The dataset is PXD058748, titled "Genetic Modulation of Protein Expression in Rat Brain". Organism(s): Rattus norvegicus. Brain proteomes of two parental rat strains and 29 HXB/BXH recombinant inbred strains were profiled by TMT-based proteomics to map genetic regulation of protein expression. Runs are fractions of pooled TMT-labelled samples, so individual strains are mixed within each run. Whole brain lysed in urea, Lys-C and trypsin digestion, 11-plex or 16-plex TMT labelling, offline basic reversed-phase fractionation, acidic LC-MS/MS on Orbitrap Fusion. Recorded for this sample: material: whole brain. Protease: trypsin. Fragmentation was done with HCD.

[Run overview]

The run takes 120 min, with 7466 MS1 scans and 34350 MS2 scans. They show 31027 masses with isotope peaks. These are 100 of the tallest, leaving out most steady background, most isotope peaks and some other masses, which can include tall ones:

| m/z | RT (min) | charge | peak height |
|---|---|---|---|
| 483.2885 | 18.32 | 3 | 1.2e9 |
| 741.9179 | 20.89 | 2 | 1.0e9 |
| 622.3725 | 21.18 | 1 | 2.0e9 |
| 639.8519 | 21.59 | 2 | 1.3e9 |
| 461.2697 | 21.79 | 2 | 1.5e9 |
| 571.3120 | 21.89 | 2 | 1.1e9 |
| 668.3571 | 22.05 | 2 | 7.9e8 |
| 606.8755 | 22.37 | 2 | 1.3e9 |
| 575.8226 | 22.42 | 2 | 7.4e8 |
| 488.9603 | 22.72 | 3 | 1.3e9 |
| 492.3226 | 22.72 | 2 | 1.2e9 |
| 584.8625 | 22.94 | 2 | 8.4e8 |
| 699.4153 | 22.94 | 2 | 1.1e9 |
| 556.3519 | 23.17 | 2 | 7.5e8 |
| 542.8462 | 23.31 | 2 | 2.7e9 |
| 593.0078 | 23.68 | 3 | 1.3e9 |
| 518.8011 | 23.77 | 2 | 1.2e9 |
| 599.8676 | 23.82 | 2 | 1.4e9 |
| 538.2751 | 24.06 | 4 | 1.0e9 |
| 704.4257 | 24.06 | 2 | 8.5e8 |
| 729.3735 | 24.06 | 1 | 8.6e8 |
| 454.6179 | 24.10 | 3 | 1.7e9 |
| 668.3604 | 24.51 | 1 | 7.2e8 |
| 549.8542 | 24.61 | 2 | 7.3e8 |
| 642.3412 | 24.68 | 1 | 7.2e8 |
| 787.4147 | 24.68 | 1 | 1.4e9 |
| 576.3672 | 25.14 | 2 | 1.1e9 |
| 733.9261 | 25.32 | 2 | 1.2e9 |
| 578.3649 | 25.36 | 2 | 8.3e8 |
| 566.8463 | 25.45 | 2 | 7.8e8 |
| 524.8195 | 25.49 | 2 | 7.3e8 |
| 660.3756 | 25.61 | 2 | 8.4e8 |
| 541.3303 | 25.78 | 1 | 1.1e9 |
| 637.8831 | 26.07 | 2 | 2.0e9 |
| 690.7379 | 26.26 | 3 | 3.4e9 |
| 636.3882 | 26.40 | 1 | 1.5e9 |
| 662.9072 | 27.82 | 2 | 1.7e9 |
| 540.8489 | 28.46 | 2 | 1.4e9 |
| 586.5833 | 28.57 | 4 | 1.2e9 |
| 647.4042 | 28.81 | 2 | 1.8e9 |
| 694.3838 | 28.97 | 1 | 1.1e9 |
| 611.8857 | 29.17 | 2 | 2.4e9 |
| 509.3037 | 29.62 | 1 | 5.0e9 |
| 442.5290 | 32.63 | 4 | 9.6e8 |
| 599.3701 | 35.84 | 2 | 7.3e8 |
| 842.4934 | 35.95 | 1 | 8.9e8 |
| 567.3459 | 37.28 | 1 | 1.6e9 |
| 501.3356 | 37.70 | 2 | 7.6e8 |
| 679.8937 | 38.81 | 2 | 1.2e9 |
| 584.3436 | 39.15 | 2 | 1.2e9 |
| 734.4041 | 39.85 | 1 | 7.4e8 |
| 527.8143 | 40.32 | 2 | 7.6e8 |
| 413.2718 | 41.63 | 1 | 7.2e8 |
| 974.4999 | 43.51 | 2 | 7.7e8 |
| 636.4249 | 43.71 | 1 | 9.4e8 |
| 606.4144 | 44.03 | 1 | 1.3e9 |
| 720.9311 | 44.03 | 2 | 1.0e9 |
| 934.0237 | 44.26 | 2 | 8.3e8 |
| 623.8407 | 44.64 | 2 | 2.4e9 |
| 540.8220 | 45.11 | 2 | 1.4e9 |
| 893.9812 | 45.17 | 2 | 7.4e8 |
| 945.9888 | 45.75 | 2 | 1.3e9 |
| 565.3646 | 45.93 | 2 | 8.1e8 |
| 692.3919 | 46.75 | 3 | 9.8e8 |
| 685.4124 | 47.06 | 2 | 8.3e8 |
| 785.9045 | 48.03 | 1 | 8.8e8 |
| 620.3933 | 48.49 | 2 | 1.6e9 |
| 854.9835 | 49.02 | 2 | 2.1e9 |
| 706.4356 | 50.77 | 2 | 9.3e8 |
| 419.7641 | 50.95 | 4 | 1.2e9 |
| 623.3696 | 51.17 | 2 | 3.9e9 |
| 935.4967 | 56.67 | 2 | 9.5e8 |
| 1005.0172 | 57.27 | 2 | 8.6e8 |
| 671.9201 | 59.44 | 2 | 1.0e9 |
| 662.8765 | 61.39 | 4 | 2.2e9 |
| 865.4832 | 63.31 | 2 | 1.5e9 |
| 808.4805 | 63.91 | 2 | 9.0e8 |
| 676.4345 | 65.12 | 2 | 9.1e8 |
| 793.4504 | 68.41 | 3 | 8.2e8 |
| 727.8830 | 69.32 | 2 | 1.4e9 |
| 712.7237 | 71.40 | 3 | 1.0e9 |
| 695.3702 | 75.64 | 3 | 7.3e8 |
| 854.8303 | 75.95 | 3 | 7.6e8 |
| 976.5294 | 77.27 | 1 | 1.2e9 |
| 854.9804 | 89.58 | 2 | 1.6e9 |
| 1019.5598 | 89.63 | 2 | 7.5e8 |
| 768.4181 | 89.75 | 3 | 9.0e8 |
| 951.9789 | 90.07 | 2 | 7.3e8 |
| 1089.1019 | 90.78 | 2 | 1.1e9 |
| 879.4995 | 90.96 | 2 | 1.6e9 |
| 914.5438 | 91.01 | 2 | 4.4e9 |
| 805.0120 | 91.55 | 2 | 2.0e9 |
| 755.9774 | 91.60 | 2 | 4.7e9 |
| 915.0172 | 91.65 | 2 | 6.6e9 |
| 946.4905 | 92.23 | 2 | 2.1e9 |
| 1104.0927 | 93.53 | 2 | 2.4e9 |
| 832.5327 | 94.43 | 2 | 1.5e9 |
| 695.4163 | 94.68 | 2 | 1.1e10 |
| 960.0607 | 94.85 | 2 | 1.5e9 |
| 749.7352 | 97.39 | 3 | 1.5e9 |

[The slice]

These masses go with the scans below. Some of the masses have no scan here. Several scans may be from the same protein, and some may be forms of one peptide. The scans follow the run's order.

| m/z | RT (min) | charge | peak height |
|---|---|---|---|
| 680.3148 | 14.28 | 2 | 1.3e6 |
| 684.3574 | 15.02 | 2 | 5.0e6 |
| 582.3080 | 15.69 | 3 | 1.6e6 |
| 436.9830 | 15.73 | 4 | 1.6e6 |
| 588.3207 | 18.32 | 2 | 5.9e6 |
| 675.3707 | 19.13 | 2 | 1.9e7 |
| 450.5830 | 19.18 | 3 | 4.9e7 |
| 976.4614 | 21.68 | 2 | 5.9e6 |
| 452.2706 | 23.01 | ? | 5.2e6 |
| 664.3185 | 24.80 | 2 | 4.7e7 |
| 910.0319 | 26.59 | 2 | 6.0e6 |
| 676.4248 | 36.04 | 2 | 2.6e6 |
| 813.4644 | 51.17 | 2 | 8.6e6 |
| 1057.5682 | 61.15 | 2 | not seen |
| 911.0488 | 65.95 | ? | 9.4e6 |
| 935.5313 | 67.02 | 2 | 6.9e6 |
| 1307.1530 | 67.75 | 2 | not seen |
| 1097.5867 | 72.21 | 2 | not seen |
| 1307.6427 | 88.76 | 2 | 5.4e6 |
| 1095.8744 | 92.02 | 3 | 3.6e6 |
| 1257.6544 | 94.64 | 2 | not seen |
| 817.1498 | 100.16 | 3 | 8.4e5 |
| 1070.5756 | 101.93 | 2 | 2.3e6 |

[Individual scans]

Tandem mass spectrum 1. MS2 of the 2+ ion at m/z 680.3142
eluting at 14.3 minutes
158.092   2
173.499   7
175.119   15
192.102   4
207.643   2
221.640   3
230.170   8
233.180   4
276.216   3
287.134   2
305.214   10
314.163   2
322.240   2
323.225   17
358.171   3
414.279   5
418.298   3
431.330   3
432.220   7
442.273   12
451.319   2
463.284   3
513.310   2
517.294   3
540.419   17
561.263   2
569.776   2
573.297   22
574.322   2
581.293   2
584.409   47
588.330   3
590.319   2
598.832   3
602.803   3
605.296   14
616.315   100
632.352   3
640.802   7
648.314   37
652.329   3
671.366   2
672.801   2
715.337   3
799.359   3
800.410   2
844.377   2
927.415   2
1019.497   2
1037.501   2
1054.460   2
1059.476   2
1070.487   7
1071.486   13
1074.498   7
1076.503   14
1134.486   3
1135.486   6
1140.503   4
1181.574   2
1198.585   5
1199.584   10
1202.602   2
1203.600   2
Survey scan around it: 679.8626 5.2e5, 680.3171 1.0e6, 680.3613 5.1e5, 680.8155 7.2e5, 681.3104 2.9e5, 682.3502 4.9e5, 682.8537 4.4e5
Peak identities:
- y(1), 175.119
- y(3), 432.220
- y(4), 561.263
- b(2), 581.293
- b(3), 652.329
- b(4), 799.359
- y(1)-NH3, 158.092
- y(2)-NH3, 287.134
- y(6)-CH4SO, 715.337
- y(7)-CH4SO, 844.377
- b(2)-CH4SO, 517.294
- b(3)-CH4SO, 588.330
- precursor-CH4SO++, 648.314
- intact tag, 305.214
ID: (+304.21)-M(+15.99)EAM(+15.99)EQER
Assignment confidence: probable
Source protein: Rabphilin-3A (Rph3a, F1LPB9)

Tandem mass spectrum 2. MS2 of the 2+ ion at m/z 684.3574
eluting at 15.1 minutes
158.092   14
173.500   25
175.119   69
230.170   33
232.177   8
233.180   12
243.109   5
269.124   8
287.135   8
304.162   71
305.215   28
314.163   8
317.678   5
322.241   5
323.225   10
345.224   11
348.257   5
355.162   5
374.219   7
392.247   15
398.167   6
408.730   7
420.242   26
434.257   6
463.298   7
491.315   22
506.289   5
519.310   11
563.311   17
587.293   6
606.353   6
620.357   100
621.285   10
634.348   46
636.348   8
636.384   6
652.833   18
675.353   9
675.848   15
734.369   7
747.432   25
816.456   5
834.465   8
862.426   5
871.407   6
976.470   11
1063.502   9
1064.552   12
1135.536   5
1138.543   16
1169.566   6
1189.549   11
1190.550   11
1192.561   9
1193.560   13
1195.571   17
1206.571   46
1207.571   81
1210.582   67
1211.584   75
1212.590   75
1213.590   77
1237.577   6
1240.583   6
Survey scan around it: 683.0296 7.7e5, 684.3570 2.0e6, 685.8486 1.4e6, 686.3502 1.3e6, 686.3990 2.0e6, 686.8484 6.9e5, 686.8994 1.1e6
Peak identities:
- y(1), 175.119
- y(2), 304.162
- y(5), 621.285
- y(6), 734.369
- y(8), 862.426
- y(9), 976.470
- b(1), 392.247
- b(2), 506.289
- b(3), 563.311
- b(4), 634.348
- b(5), 747.432
- b(6), 834.465
- b(8), 1064.552
- y(1)-NH3, 158.092
- y(2)-NH3, 287.135
- b(6)-H2O, 816.456
- a(4), 606.353
- precursor-H2O++, 675.353
- precursor-NH3++, 675.848
- int. NGA, 243.109
- intact tag, 305.215
ID: (+304.21)-SNGALSTEER
Assignment confidence: confident
Source protein: ELKS/Rab6-interacting/CAST family member 1 (Erc1, Q811U3)

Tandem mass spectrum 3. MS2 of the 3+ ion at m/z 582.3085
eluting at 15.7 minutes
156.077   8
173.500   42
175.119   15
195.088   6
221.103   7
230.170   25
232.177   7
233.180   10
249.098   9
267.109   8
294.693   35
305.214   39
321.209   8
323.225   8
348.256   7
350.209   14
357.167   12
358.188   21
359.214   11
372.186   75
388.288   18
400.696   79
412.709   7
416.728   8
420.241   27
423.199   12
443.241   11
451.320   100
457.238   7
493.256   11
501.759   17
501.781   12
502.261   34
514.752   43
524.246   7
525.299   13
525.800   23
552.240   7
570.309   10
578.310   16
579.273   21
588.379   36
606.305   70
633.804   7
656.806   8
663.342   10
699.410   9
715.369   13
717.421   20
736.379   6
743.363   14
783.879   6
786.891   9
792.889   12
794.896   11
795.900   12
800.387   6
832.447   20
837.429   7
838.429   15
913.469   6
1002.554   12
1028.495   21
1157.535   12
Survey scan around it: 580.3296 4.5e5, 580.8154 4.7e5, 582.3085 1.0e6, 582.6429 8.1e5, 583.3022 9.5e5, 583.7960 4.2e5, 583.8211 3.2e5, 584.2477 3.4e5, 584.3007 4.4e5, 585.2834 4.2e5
Peak identities:
- y(1), 451.320
- y(2), 588.379
- y(2)++, 294.693
- y(3), 717.421
- y(3)++, 359.214
- y(4), 832.447
- y(4)++, 416.728
- y(6), 1002.554
- y(6)++, 501.781
- y(7)++, 570.309
- y(9)++, 663.342
- b(1), 420.241
- b(3), 606.305
- b(4), 743.363
- b(4)++, 372.186
- b(5), 800.387
- b(5)++, 400.696
- b(6), 913.469
- b(6)++, 457.238
- b(7), 1028.495
- b(7)++, 514.752
- b(8), 1157.535
- b(8)++, 579.273
- y(3)-H2O, 699.410
- y(3)-H2O++, 350.209
- a(3), 578.310
- a(4), 715.369
- int. HG, 195.088
- int. EH-H2O, 249.098
- int. EH, 267.109
- int. HGLD, 423.199
- intact tag, 305.214
ID: (+304.21)-DGEHGLDEHK(+304.21)
Assignment confidence: confident
Source protein: RAB11 binding and LisH domain, coiled-coil and HEAT repeat containing (Relch, A0A8I6GIS7)

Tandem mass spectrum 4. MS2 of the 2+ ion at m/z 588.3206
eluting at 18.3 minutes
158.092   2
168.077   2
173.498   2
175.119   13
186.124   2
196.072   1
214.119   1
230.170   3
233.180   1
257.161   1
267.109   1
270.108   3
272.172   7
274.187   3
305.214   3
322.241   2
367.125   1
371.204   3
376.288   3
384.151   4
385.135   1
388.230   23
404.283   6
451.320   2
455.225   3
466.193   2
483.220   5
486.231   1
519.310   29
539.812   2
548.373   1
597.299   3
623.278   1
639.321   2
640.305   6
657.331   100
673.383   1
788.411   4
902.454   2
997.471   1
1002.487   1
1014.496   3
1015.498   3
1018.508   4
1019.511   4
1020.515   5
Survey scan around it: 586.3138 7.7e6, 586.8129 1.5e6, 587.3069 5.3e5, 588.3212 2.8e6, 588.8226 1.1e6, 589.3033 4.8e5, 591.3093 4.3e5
Peak identities:
- y(1), 175.119
- y(2), 274.187
- y(3), 388.230
- y(6), 657.331
- b(1), 404.283
- b(2), 519.310
- b(4), 673.383
- b(5), 788.411
- b(6), 902.454
- y(1)-NH3, 158.092
- y(2)-NH3, 257.161
- y(3)-NH3, 371.204
- y(4)-NH3, 486.231
- y(6)-H2O, 639.321
- y(6)-NH3, 640.305
- a(1), 376.288
- int. NV-CO, 186.124
- int. NV, 214.119
- int. DPG, 270.108
- int. PGDN, 384.151
- int. DPGD, 385.135
- int. PGDNV, 483.220
- intact tag, 305.214
ID: (+304.21)-VDPGDNVR
Assignment confidence: confident
Source protein: Ectopic P-granules 5 autophagy tethering factor (Epg5, A0A0G2JZ84)

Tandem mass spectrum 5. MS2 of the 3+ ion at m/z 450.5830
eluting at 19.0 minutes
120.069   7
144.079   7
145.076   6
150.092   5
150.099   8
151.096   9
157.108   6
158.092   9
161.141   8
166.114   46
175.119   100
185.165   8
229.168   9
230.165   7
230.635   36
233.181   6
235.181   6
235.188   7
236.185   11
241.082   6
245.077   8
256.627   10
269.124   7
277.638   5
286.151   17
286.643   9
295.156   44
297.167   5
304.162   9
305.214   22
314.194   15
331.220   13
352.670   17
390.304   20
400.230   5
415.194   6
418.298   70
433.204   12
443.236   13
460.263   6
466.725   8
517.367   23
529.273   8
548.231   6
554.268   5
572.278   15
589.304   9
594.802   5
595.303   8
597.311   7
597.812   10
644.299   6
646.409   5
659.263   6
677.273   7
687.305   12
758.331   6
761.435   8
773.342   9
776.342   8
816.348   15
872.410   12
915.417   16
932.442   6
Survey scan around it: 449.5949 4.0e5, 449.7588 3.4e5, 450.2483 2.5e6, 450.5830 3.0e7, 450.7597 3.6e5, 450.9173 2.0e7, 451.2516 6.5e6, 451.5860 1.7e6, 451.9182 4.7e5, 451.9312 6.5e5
Peak identities:
- y(1), 175.119
- y(2), 331.220
- y(2)++, 166.114
- y(3), 460.263
- y(3)++, 230.635
- y(4), 589.304
- y(4)++, 295.156
- y(5)++, 352.670
- y(7), 932.442
- y(7)++, 466.725
- b(1), 418.298
- b(2), 517.367
- b(3), 646.409
- b(4), 761.435
- y(1)-H2O, 157.108
- y(1)-NH3, 158.092
- y(2)-NH3, 314.194
- y(3)-NH3, 443.236
- y(4)-NH3, 572.278
- y(4)-H2O++, 286.151
- y(4)-NH3++, 286.643
- y(5)-NH3, 687.305
- y(6)-NH3, 816.348
- y(7)-NH3, 915.417
- a(1), 390.304
- int. ED, 245.077
- int. EER, 415.194
- intact tag, 305.214
ID: (+304.21)-LVEDEERR
Assignment confidence: confident
Source protein: Cytoplasmic dynein 1 heavy chain 1 (Dync1h1, P38650)

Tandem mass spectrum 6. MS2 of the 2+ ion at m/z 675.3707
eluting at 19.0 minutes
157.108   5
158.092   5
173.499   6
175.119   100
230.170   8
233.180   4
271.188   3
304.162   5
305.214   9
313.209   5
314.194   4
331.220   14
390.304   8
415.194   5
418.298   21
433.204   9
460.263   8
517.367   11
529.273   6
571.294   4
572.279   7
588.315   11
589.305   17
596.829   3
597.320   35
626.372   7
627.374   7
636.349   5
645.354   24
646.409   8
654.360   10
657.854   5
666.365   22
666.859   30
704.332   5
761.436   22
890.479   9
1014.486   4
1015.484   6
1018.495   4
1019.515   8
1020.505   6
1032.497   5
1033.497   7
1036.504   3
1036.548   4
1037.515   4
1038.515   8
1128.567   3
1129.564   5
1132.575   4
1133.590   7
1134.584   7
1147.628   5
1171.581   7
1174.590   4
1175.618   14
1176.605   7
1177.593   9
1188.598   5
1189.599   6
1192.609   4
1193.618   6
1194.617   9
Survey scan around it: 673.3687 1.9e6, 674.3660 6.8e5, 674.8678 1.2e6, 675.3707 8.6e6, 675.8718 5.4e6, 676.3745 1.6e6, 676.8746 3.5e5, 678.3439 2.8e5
The same neutral mass as scan 5, at another charge and at about the same time. Shared peaks include that scan's b(1), b(2), b(3), b(4), y(1), y(2), y(3) and y(4).
Peak identities:
- y(1), 175.119
- y(2), 331.220
- y(3), 460.263
- y(4), 589.305
- y(5), 704.332
- b(1), 418.298
- b(2), 517.367
- b(3), 646.409
- b(4), 761.436
- b(5), 890.479
- b(6), 1019.515
- b(7), 1175.618
- b(7)++, 588.315
- y(1)-H2O, 157.108
- y(1)-NH3, 158.092
- y(2)-H2O, 313.209
- y(2)-NH3, 314.194
- y(4)-H2O, 571.294
- y(4)-NH3, 572.279
- a(1), 390.304
- a(7), 1147.628
- precursor-H2O++, 666.365
- precursor-NH3++, 666.859
- int. EER, 415.194
- intact tag, 305.214
ID: (+304.21)-LVEDEERR
Assignment confidence: confident
Source protein: Cytoplasmic dynein 1 heavy chain 1 (Dync1h1, P38650)

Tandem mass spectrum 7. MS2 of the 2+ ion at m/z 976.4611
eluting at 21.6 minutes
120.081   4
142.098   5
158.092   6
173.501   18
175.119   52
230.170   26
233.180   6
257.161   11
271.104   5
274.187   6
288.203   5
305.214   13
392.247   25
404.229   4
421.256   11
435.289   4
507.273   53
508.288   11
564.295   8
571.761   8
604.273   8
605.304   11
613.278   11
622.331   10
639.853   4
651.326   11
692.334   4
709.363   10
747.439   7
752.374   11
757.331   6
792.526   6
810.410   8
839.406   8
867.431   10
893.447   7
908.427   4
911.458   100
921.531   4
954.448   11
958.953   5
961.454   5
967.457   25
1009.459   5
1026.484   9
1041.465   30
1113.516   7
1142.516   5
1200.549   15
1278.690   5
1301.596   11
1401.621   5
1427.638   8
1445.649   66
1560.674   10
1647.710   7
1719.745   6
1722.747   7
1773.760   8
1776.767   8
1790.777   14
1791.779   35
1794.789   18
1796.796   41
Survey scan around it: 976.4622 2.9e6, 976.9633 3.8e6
Peak identities:
- y(1), 175.119
- y(2), 274.187
- y(3), 421.256
- y(4), 508.288
- y(5), 622.331
- y(6), 709.363
- y(7), 810.410
- y(8), 911.458
- y(9), 1026.484
- y(10), 1113.516
- y(11), 1200.549
- y(12), 1301.596
- y(14), 1445.649
- y(15), 1560.674
- b(1), 392.247
- b(2), 507.273
- b(3), 564.295
- b(4), 651.326
- b(5), 752.374
- b(6), 839.406
- b(8), 1041.465
- b(9), 1142.516
- y(1)-NH3, 158.092
- y(2)-NH3, 257.161
- y(3)-NH3, 404.229
- y(5)-NH3, 605.304
- y(6)-NH3, 692.334
- y(8)-H2O, 893.447
- y(9)-NH3, 1009.459
- b(7)-H2O, 908.427
- precursor-H2O++, 967.457
- immonium F, 120.081
- intact tag, 305.214
ID: (+304.21)-SDGSTSSDTTSNSFVR
Assignment confidence: confident
Source protein: Voltage-dependent L-type calcium channel subunit beta-1 (Cacnb1, P54283)

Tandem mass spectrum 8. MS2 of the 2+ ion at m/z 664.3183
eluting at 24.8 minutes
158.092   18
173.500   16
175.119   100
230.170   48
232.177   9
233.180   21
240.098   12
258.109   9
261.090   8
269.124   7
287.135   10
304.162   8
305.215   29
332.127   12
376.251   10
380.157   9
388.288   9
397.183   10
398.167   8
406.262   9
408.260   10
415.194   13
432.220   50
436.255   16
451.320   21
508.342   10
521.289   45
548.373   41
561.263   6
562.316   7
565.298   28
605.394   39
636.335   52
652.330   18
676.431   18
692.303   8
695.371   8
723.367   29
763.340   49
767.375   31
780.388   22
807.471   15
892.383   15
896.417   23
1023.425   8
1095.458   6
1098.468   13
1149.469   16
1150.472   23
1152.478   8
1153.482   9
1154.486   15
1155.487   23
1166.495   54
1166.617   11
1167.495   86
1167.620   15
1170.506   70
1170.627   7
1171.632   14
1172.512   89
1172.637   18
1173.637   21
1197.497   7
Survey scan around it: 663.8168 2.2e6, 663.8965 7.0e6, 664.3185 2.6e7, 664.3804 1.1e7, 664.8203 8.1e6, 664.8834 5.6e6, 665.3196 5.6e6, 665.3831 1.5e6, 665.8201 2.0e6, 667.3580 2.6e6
Relative to scan 1, the neutral mass is about 31.99 Da lighter. Shared peaks include that scan's y(1), y(3) and y(4). Shifted by that mass: scan 1's b(4) to 767.375.
Peak identities:
- y(1), 175.119
- y(2), 304.162
- y(3), 432.220
- y(4), 561.263
- y(5), 692.303
- y(6), 763.340
- y(7), 892.383
- b(1), 436.255
- b(2), 565.298
- b(3), 636.335
- b(4), 767.375
- b(5), 896.417
- y(1)-NH3, 158.092
- y(2)-NH3, 287.135
- y(3)-NH3, 415.194
- a(1), 408.260
- int. EAM, 332.127
- intact tag, 305.215
ID: (+304.21)-MEAMEQER
Assignment confidence: confident
Source protein: Rabphilin-3A (Rph3a, F1LPB9)
Looks chimeric with: (+304.21)-TDMAGPK(+304.21) (2+, m/z 664.38): y(1) 451.320, b(2) 521.289, y(2) 548.373, y(3) 605.394, b(3) 652.330, y(4) 676.431, b(4) 723.367, b(5) 780.388, y(5) 807.471

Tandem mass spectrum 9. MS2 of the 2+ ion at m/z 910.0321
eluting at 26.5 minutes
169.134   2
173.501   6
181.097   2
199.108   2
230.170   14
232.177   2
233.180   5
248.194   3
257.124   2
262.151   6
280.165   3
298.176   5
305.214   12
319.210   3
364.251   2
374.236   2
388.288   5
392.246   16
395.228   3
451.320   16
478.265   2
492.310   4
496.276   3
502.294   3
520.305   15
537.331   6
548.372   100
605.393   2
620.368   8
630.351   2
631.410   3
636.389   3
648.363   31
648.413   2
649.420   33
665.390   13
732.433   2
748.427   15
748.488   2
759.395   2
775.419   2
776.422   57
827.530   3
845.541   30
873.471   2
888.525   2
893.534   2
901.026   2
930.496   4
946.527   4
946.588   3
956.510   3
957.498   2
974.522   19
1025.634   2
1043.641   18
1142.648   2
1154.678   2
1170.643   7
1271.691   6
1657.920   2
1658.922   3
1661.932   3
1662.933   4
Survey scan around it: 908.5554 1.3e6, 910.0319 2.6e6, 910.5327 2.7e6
Peak identities:
- y(1), 451.320
- y(2), 548.372
- y(3), 649.420
- y(4), 748.488
- y(5), 845.541
- y(6), 946.588
- y(7), 1043.641
- b(1), 392.246
- b(2), 520.305
- b(3), 648.363
- b(4), 776.422
- b(5), 873.471
- b(6), 974.522
- b(8), 1170.643
- b(9), 1271.691
- y(3)-H2O, 631.410
- y(5)-H2O, 827.530
- y(7)-H2O, 1025.634
- y(8)-NH3, 1154.678
- b(2)-H2O, 502.294
- b(3)-H2O, 630.351
- b(4)-NH3, 759.395
- b(6)-H2O, 956.510
- b(6)-NH3, 957.498
- a(1), 364.251
- a(2), 492.310
- a(3), 620.368
- a(4), 748.427
- a(6), 946.527
- a(8), 1142.648
- precursor-H2O++, 901.026
- int. PT-H2O, 181.097
- int. PT, 199.108
- int. QQ, 257.124
- int. TPV-H2O, 280.165
- int. TPV, 298.176
- int. PTPV, 395.228
- int. PTPVT, 496.276
- intact tag, 305.214
ID: (+304.21)-SQQQPTPVTPK(+304.21)
Assignment confidence: confident
Source protein: Histone acetyltransferase KAT7 (Kat7, Q810T5)

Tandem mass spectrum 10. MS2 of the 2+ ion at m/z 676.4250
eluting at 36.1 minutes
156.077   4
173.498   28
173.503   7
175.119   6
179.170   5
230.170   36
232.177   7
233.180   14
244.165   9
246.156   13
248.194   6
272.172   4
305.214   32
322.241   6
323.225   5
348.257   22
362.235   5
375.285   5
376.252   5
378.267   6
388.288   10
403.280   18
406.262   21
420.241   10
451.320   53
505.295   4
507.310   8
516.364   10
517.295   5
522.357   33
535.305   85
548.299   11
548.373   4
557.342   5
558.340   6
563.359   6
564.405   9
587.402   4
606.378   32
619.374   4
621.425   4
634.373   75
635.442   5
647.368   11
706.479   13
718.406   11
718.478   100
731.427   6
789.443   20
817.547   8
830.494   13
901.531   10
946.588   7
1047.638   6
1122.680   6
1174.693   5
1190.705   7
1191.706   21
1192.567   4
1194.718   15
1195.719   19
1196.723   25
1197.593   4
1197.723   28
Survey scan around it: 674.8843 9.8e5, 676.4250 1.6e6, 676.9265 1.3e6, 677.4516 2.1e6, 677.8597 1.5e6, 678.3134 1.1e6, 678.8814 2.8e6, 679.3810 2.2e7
Peak identities:
- y(1), 451.320
- y(2), 522.357
- y(3), 621.425
- y(4), 718.478
- y(5), 817.547
- y(6), 946.588
- b(1), 406.262
- b(2), 535.305
- b(3), 634.373
- b(4), 731.427
- b(5), 830.494
- b(6), 901.531
- b(2)-H2O, 517.295
- a(1), 378.267
- a(2), 507.310
- a(3), 606.378
- intact tag, 305.214
ID: (+304.21)-TEVPVAK(+304.21)
Assignment confidence: confident
Source protein: Intersectin 2 (Itsn2, A0A8I6A8K6)

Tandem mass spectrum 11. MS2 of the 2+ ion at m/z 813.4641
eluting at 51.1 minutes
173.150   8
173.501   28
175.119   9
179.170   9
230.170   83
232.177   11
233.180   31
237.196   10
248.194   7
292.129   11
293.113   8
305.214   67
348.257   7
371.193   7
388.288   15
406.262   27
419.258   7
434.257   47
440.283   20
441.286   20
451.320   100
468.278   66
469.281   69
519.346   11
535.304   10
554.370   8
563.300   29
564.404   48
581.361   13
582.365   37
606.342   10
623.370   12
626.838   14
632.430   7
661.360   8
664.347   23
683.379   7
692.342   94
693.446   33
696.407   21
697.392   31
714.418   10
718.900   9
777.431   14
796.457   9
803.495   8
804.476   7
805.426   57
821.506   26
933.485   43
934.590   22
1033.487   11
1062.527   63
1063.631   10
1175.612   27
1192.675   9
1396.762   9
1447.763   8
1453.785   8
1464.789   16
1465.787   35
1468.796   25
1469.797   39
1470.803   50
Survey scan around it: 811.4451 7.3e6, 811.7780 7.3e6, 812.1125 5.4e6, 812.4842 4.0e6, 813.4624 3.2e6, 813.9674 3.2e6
Peak identities:
- y(1), 451.320
- y(2), 564.404
- y(3), 693.446
- y(4), 821.506
- y(5), 934.590
- y(6), 1063.631
- y(7), 1192.675
- b(1), 434.257
- b(2), 563.300
- b(3), 692.342
- b(4), 805.426
- b(5), 933.485
- b(6), 1062.527
- b(7), 1175.612
- y(4)-H2O, 803.495
- a(1), 406.262
- a(2), 535.304
- a(3), 664.347
- a(4), 777.431
- int. EIQ, 371.193
- intact tag, 305.214
ID: (+304.21)-EEEIQELK(+304.21)
Assignment confidence: confident
Source protein: cGMP-dependent protein kinase (AABR07006724.1, A0ABK0M8L4)

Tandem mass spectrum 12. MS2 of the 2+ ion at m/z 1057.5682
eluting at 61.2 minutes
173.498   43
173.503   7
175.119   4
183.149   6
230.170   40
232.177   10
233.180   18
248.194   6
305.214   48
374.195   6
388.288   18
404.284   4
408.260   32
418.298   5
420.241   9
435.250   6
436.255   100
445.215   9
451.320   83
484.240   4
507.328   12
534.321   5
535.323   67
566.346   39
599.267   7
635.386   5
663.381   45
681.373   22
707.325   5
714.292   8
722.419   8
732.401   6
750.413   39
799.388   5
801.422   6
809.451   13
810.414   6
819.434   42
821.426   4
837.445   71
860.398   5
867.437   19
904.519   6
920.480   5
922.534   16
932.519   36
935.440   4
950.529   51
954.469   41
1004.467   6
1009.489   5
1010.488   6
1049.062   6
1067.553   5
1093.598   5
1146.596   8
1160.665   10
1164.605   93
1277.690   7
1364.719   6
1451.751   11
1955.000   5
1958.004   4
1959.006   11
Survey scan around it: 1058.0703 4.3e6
Peak identities:
- y(1), 451.320
- y(2), 566.346
- y(3), 681.373
- y(4), 810.414
- y(5), 867.437
- y(6), 954.469
- y(7), 1067.553
- y(8), 1164.605
- y(9), 1277.690
- y(10), 1364.719
- y(11), 1451.751
- b(1), 436.255
- b(2), 535.323
- b(3), 663.381
- b(4), 750.413
- b(5), 837.445
- b(6), 950.529
- b(8), 1160.665
- y(8)-H2O, 1146.596
- b(4)-H2O, 732.401
- b(5)-H2O, 819.434
- b(6)-H2O, 932.519
- a(1), 408.260
- a(2), 507.328
- a(3), 635.386
- a(4), 722.419
- a(5), 809.451
- a(6), 922.534
- precursor-NH3++, 1049.062
- int. PISGE, 484.240
- int. PISGED, 599.267
- intact tag, 305.214
ID: (+304.21)-MVQSSLPISGEDDK(+304.21)
Assignment confidence: confident
Source protein: Coiled coil domain containing 88A (Ccdc88a, A0ABK0LW68)

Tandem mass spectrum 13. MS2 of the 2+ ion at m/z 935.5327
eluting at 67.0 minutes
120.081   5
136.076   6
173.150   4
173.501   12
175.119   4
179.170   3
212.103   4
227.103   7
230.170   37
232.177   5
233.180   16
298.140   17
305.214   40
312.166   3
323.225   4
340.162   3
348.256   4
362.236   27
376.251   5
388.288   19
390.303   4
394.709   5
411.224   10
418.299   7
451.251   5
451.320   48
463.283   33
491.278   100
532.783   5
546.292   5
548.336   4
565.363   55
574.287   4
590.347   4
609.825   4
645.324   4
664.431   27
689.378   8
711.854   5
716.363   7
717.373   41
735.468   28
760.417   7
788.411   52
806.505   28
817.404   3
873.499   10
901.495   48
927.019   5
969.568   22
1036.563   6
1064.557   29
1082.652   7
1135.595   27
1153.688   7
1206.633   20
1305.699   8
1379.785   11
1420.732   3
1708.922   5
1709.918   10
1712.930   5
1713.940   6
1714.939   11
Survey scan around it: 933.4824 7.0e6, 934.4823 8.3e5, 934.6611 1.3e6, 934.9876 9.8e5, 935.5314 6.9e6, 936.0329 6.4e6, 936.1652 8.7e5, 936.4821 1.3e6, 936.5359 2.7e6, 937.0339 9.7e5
Peak identities:
- y(1), 451.320
- y(2), 565.363
- y(3), 664.431
- y(4), 735.468
- y(5), 806.505
- y(6), 969.568
- y(7), 1082.652
- y(8), 1153.688
- y(10), 1379.785
- b(1), 362.236
- b(2), 491.278
- b(4), 717.373
- b(5), 788.411
- b(6), 901.495
- b(7), 1064.557
- b(8), 1135.595
- b(9), 1206.633
- b(10), 1305.699
- y(2)-NH3, 548.336
- a(2), 463.283
- a(4), 689.378
- a(5), 760.417
- a(6), 873.499
- a(7), 1036.563
- precursor-NH3++, 927.019
- int. EP, 227.103
- int. PEA, 298.140
- int. PEAL, 411.224
- int. PEALY, 574.287
- int. PEALYA, 645.324
- immonium Y, 136.076
- intact tag, 305.214
ID: (+304.21)-GEPEALYAAVNK(+304.21)
Assignment confidence: confident
Source protein: Intersectin 2 (Itsn2, A0A8I6A8K6)

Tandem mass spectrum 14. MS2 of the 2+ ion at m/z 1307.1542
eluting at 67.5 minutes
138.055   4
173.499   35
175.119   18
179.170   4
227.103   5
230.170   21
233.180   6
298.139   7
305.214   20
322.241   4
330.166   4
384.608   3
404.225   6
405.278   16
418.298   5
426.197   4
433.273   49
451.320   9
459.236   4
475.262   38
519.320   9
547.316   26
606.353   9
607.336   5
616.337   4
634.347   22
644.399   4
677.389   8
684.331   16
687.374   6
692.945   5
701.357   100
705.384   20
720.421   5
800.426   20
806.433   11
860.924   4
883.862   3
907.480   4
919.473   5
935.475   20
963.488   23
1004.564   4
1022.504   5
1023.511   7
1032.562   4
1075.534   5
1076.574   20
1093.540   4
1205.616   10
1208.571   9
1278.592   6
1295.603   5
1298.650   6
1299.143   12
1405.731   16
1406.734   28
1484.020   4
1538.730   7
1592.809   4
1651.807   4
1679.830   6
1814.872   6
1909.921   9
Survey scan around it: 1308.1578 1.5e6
Peak identities:
- y(1), 175.119
- y(3), 404.225
- y(4), 475.262
- y(6), 701.357
- y(7), 800.426
- y(8), 963.488
- y(9), 1076.574
- y(10), 1205.616
- y(12), 1405.731
- b(1), 433.273
- b(2), 547.316
- b(3), 634.347
- b(4), 705.384
- b(5), 806.433
- b(6), 935.475
- b(7), 1022.504
- b(8), 1093.540
- b(9), 1208.571
- b(10), 1295.603
- y(6)-NH3, 684.331
- b(3)-H2O, 616.337
- b(4)-H2O, 687.374
- b(8)-H2O, 1075.534
- a(1), 405.278
- a(2), 519.320
- a(3), 606.353
- a(4), 677.389
- a(6), 907.480
- precursor-NH3++, 1298.650
- int. PE, 227.103
- int. PEA, 298.139
- int. SIE, 330.166
- int. PEAQ, 426.197
- intact tag, 305.214
- precursor-NH3++ 13C, 1299.143
ID: (+304.21)-QNSATESADSIEIYVPEAQTR
Assignment confidence: confident
Source protein: Disks large-associated protein 4 (Dlgap4, P97839)

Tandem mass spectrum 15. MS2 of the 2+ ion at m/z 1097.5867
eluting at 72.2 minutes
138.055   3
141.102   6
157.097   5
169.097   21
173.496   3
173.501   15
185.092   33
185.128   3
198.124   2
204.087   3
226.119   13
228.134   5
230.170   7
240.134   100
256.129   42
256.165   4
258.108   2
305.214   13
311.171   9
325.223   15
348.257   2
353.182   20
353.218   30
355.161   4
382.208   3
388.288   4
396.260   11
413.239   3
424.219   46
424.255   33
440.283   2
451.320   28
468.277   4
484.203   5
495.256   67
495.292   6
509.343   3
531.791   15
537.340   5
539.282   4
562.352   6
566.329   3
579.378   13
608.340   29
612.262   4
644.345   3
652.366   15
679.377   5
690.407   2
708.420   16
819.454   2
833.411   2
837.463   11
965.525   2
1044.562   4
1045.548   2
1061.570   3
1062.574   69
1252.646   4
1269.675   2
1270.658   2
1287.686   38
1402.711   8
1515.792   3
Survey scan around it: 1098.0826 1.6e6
Peak identities:
- y(1), 451.320
- y(2), 579.378
- y(3), 708.420
- y(4), 837.463
- y(5), 965.525
- y(6), 1062.574
- y(8), 1287.686
- y(9), 1402.711
- y(10), 1515.792
- b(2), 185.092
- b(3), 256.129
- b(4), 353.182
- b(5), 424.219
- b(6), 495.256
- b(7), 608.340
- b(8), 679.377
- y(2)-NH3, 562.352
- y(3)-H2O, 690.407
- y(4)-H2O, 819.454
- y(6)-H2O, 1044.562
- y(6)-NH3, 1045.548
- y(8)-H2O, 1269.675
- y(8)-NH3, 1270.658
- a(2), 157.097
- a(3), 228.134
- int. AP-CO, 141.102
- int. AP, 169.097
- int. AL, 185.128
- int. PQ-CO, 198.124
- int. PQ, 226.119
- int. AAP, 240.134
- int. AAL, 256.165
- int. QE, 258.108
- int. AAPA, 311.171
- int. PAAL, 353.218
- int. PQE, 355.161
- int. LALD, 413.239
- int. PAALA, 424.255
- int. PQEE, 484.203
- int. PAALAL, 537.340
- int. PQEEQ, 612.262
- intact tag, 305.214
ID: (+42.01)-AAAPAALALDPQPQEEQK(+304.21)
Assignment confidence: confident
Source protein: Rab GTPase-binding effector protein 2 (Rabep2, Q62835)

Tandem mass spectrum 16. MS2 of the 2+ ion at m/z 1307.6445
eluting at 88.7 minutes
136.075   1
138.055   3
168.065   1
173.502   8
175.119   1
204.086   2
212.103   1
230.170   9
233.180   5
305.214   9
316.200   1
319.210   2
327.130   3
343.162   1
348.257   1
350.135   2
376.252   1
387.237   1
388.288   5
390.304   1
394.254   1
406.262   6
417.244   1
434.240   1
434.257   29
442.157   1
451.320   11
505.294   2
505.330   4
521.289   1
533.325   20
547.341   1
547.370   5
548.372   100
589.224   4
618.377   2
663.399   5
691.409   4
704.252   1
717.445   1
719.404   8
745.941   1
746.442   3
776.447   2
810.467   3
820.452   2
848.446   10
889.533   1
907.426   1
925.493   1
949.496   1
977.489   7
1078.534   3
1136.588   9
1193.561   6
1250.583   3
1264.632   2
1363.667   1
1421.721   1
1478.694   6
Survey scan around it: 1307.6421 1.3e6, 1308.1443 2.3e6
Peak identities:
- y(1), 451.320
- y(2), 548.372
- y(3), 663.399
- y(4), 810.467
- y(5), 925.493
- y(7), 1136.588
- y(10), 1421.721
- b(1), 434.257
- b(2), 533.325
- b(3), 719.404
- b(4), 848.446
- b(5), 977.489
- b(6), 1078.534
- b(7), 1193.561
- b(8), 1250.583
- b(9), 1363.667
- b(10), 1478.694
- a(1), 406.262
- a(2), 505.330
- a(3), 691.409
- a(4), 820.452
- a(5), 949.496
- int. PN, 212.103
- int. DPN, 327.130
- int. DPND, 442.157
- int. PNDFD, 589.224
- intact tag, 305.214
ID: (+304.21)-EVWEETDGLDPNDFDPK(+304.21)
Assignment confidence: confident
Source protein: Nucleobindin-2 (Nucb2, Q9JI85)

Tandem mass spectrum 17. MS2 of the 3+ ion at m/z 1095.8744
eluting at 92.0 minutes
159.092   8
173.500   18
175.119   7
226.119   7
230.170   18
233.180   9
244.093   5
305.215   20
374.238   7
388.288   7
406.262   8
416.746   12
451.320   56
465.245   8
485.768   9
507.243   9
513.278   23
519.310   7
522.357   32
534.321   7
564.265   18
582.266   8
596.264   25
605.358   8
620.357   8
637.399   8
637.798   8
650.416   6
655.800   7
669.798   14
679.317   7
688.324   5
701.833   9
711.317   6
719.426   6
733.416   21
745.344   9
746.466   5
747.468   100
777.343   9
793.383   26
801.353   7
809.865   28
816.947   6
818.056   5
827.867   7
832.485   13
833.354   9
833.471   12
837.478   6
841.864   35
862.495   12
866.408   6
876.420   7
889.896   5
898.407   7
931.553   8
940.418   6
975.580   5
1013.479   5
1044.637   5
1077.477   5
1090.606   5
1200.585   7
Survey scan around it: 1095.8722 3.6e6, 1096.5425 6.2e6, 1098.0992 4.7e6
Peak identities:
- y(1), 451.320
- y(2), 522.357
- y(3), 650.416
- y(4), 747.468
- y(4)++, 374.238
- y(5), 862.495
- y(6), 975.580
- y(7), 1090.606
- b(1), 465.245
- b(4), 793.383
- b(5), 940.418
- b(6), 1077.477
- b(7)++, 596.264
- b(8)++, 669.798
- b(10)++, 777.343
- b(11)++, 841.864
- b(12)++, 898.407
- b(5)-CH4SO, 876.420
- b(6)-CH4SO, 1013.479
- b(9)-H2O++, 711.317
- b(11)-NH3++, 833.354
- b(12)-NH3++, 889.896
- int. PQ, 226.119
- int. NE, 244.093
- immonium W, 159.092
- intact tag, 305.215
ID: (+304.21)-C(+57.02)VNDM(+15.99)HNFTNEILTWDLDPQAK(+304.21)
Assignment confidence: confident
Source protein: Reticulon-3 (Rtn3, Q6RJR6)

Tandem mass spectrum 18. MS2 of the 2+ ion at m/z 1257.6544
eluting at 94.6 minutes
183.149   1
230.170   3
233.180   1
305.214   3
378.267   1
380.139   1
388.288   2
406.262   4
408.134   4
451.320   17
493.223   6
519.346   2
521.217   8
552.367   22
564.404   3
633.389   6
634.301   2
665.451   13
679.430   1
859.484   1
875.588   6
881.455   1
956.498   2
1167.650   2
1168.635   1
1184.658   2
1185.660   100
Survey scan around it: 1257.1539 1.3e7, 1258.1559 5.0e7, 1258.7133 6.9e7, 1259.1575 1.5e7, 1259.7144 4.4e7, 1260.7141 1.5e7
Peak identities:
- y(1), 451.320
- y(2), 564.404
- y(3), 679.430
- b(1), 406.262
- b(2), 519.346
- b(3), 633.389
- b(5), 859.484
- a(1), 378.267
- intact tag, 305.214
ID: (+304.21)-TLNPEFNEEFFYDIK(+304.21)
Assignment confidence: confident
Source protein: Rabphilin-3A (Rph3a, F1LPB9)

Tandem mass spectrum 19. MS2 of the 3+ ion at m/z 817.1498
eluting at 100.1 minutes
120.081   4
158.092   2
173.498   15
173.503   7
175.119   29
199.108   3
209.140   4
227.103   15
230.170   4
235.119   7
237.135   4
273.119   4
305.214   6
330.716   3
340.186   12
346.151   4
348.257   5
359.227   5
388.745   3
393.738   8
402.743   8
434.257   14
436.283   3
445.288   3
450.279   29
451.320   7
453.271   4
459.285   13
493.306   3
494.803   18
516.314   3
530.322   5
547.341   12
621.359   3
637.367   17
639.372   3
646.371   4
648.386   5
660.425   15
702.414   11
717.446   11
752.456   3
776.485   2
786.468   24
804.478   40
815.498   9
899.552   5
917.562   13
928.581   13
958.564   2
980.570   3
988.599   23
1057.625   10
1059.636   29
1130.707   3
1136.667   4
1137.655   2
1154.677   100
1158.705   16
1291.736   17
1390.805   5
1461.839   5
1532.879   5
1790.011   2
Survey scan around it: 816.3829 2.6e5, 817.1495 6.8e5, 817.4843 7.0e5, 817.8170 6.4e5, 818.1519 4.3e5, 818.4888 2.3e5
Peak identities:
- y(1), 175.119
- y(4), 516.314
- y(6), 702.414
- y(7), 815.498
- y(8), 928.581
- y(9), 1057.625
- y(10), 1154.677
- y(11), 1291.736
- y(11)++, 646.371
- y(12), 1390.805
- y(13), 1461.839
- y(14), 1532.879
- y(17), 1790.011
- b(1), 434.257
- b(2), 547.341
- b(3), 660.425
- b(4), 717.446
- b(5), 804.478
- b(6), 917.562
- b(7), 988.599
- b(8), 1059.636
- b(9), 1158.705
- b(10)++, 648.386
- y(1)-NH3, 158.092
- y(2)-NH3, 273.119
- y(10)-H2O, 1136.667
- y(10)-NH3, 1137.655
- y(11)-H2O++, 637.367
- b(5)-H2O, 786.468
- b(6)-H2O, 899.552
- b(16)-H2O++, 958.564
- a(5), 776.485
- a(9), 1130.707
- int. PE-CO, 199.108
- int. VH-CO, 209.140
- int. PE, 227.103
- int. HP, 235.119
- int. VH, 237.135
- int. PEI, 340.186
- int. PEII, 453.271
- int. PEIISV, 639.372
- intact tag, 305.214
ID: (+304.21)-ELLGSIAAVHPEIISVLLDR
Assignment confidence: confident
Source protein: Ectopic P-granules 5 autophagy tethering factor (Epg5, A0A0G2JZ84)

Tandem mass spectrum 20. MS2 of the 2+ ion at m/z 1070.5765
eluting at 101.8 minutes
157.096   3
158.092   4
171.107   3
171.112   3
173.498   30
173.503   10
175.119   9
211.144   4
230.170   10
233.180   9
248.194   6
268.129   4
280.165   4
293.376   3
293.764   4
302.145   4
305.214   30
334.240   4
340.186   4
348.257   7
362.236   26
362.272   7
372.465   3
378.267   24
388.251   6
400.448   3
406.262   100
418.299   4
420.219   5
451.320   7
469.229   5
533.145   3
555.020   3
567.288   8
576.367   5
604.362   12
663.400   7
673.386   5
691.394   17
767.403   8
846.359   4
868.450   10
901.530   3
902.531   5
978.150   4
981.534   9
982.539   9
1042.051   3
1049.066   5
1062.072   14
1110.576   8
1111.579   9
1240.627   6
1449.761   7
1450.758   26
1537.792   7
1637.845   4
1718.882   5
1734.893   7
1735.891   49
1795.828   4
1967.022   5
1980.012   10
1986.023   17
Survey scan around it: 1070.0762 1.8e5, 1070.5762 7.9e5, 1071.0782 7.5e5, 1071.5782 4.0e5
Peak identities:
- y(1), 175.119
- y(4), 420.219
- y(5), 567.288
- y(7), 767.403
- y(8), 868.450
- y(9), 981.534
- y(10), 1110.576
- y(13), 1449.761
- y(15), 1637.845
- y(16), 1734.893
- b(1), 406.262
- b(3), 604.362
- b(4), 691.394
- b(6), 901.530
- y(1)-NH3, 158.092
- y(3)-NH3, 302.145
- b(4)-H2O, 673.386
- a(1), 378.267
- a(3), 576.367
- a(4), 663.400
- int. PL, 211.144
- int. PLE, 340.186
- int. PLEE, 469.229
- intact tag, 305.214
- y(9) 13C, 982.539
- y(10) 13C, 1111.579
ID: (+304.21)-TPTSPLEELTSLFTSGR
Assignment confidence: confident
Source protein: Neuronal tyrosine-phosphorylated phosphoinositide-3-kinase adaptor 2 (Nyap2, A0A8I5ZK71)

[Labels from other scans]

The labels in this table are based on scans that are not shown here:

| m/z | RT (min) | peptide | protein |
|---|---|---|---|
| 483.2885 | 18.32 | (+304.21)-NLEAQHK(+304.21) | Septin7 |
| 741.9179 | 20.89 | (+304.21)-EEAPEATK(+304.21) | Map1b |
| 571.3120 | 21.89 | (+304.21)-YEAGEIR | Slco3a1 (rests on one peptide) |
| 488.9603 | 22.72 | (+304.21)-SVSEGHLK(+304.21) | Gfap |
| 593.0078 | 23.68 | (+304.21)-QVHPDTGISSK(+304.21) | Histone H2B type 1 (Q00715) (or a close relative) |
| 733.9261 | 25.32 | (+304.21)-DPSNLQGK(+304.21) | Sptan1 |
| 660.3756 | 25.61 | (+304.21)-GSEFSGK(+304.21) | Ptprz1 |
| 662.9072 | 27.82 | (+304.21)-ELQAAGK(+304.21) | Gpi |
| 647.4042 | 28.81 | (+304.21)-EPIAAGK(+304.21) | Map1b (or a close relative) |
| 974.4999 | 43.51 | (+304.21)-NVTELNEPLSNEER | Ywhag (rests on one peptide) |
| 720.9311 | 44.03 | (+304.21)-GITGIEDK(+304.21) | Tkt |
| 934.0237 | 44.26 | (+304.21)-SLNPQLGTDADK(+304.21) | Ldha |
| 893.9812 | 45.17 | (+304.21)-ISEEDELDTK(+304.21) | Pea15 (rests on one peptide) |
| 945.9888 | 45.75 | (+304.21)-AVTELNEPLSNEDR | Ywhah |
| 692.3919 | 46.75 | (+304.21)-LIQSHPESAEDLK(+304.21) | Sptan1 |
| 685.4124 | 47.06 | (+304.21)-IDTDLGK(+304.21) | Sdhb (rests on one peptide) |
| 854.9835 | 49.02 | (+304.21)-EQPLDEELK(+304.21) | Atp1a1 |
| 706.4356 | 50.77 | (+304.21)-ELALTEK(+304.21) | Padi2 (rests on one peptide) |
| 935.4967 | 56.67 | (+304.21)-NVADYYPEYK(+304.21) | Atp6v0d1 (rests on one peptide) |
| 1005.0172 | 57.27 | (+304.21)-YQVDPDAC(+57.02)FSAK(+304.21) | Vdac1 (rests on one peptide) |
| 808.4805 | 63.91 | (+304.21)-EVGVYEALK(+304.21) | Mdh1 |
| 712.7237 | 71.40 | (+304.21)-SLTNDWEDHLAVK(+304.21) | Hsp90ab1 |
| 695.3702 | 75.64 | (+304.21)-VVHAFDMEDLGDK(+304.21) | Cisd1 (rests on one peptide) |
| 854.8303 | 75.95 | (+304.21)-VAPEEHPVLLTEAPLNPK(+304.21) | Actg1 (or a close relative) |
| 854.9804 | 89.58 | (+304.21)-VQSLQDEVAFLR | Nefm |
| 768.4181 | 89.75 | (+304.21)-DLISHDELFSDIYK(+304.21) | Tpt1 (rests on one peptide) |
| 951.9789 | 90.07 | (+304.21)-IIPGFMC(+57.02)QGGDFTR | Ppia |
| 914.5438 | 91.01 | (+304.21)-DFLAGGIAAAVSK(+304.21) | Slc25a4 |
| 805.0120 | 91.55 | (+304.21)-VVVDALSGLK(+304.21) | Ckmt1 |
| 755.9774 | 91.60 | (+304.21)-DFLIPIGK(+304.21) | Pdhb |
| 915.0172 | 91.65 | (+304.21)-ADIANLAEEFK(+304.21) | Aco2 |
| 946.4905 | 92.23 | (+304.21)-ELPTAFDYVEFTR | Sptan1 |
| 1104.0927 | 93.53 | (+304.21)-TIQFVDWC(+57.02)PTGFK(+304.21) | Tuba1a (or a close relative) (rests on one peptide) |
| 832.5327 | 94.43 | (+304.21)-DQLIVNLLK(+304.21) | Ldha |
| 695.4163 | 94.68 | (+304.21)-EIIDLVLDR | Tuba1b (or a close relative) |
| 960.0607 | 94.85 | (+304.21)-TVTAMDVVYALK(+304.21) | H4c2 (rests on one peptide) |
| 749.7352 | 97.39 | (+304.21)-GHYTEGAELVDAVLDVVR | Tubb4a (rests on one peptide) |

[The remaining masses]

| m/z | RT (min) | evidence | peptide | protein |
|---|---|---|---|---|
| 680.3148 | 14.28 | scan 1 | (+304.21)-M(+15.99)EAM(+15.99)EQER | Rph3a |
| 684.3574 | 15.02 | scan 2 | (+304.21)-SNGALSTEER | Erc1 |
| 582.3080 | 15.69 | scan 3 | (+304.21)-DGEHGLDEHK(+304.21) | Relch |
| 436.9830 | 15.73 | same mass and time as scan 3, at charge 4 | (+304.21)-DGEHGLDEHK(+304.21) | Relch |
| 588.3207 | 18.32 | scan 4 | (+304.21)-VDPGDNVR | Epg5 |
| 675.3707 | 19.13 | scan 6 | (+304.21)-LVEDEERR | Dync1h1 |
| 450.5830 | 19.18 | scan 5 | (+304.21)-LVEDEERR | Dync1h1 |
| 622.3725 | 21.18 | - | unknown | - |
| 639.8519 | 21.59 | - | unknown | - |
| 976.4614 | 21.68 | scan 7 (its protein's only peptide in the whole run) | (+304.21)-SDGSTSSDTTSNSFVR | Cacnb1 (rests on one peptide) |
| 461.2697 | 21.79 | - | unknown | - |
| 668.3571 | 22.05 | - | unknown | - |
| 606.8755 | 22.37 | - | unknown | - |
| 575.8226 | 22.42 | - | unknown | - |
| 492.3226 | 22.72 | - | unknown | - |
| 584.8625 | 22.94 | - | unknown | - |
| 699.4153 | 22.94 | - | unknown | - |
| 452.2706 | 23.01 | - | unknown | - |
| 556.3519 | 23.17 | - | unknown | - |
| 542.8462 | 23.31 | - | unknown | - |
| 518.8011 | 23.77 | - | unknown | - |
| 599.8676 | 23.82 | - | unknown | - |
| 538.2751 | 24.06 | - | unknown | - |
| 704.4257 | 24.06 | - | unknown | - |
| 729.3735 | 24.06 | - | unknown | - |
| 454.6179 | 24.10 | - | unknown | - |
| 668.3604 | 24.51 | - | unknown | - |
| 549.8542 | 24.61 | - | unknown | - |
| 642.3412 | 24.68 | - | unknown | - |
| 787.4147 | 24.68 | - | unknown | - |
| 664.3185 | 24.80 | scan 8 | (+304.21)-MEAMEQER | Rph3a |
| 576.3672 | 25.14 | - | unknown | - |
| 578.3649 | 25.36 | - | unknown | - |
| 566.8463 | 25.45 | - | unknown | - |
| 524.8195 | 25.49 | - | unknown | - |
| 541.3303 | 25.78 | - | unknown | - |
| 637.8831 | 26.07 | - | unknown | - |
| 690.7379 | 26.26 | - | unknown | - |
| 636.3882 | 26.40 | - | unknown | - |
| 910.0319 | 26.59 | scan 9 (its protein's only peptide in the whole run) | (+304.21)-SQQQPTPVTPK(+304.21) | Kat7 (rests on one peptide) |
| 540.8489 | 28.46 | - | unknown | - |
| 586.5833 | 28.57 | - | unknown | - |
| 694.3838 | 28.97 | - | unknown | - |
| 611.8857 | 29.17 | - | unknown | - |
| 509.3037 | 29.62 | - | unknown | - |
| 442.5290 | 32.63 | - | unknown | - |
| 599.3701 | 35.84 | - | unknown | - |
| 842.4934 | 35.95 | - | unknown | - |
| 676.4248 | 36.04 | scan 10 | (+304.21)-TEVPVAK(+304.21) | Itsn2 |
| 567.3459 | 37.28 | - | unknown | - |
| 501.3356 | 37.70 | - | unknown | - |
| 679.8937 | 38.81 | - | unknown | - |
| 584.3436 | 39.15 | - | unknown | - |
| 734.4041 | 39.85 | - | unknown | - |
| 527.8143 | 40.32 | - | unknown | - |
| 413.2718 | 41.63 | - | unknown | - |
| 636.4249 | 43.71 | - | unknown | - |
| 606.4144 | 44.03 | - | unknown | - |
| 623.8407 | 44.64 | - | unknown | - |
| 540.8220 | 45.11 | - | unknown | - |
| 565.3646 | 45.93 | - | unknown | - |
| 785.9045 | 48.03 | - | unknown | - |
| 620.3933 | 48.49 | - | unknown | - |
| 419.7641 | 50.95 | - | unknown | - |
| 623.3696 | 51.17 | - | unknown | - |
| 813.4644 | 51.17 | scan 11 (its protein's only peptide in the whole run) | (+304.21)-EEEIQELK(+304.21) | cGMP-dependent protein kinase (A0ABK0M8L4) (rests on one peptide) |
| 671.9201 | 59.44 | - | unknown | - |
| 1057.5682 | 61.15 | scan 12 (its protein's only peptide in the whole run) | (+304.21)-MVQSSLPISGEDDK(+304.21) | Ccdc88a (rests on one peptide) |
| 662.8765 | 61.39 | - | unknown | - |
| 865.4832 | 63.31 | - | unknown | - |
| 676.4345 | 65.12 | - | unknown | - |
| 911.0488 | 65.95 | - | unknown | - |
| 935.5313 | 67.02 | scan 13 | (+304.21)-GEPEALYAAVNK(+304.21) | Itsn2 |
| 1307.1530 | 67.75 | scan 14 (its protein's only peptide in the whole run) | (+304.21)-QNSATESADSIEIYVPEAQTR | Dlgap4 (rests on one peptide) |
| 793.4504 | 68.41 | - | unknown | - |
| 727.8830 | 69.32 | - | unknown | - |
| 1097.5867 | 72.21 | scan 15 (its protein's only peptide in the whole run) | (+42.01)-AAAPAALALDPQPQEEQK(+304.21) | Rabep2 (rests on one peptide) |
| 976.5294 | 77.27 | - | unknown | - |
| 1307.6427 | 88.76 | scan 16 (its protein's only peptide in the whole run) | (+304.21)-EVWEETDGLDPNDFDPK(+304.21) | Nucb2 (rests on one peptide) |
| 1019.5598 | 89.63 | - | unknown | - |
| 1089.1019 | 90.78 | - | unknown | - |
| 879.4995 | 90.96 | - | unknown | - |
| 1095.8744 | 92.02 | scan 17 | (+304.21)-C(+57.02)VNDM(+15.99)HNFTNEILTWDLDPQAK(+304.21) | Rtn3 |
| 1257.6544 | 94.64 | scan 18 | (+304.21)-TLNPEFNEEFFYDIK(+304.21) | Rph3a |
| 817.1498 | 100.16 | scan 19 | (+304.21)-ELLGSIAAVHPEIISVLLDR | Epg5 |
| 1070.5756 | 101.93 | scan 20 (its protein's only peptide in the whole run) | (+304.21)-TPTSPLEELTSLFTSGR | Nyap2 (rests on one peptide) |

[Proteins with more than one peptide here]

- Scans 1, 8 and 18: 2 peptides of Rabphilin-3A (Rph3a, F1LPB9). These scans cover residues 64-71 and 602-616 of its 684 residues.
- Scans 4 and 19: 2 peptides of Ectopic P-granules 5 autophagy tethering factor (Epg5, A0A0G2JZ84). These scans cover residues 119-126 and 820-839 of its 2575 residues.
- Scans 10 and 13: 2 peptides of Intersectin 2 (Itsn2, A0A8I6A8K6). These scans cover residues 981-992 and 1670-1676 of its 1716 residues.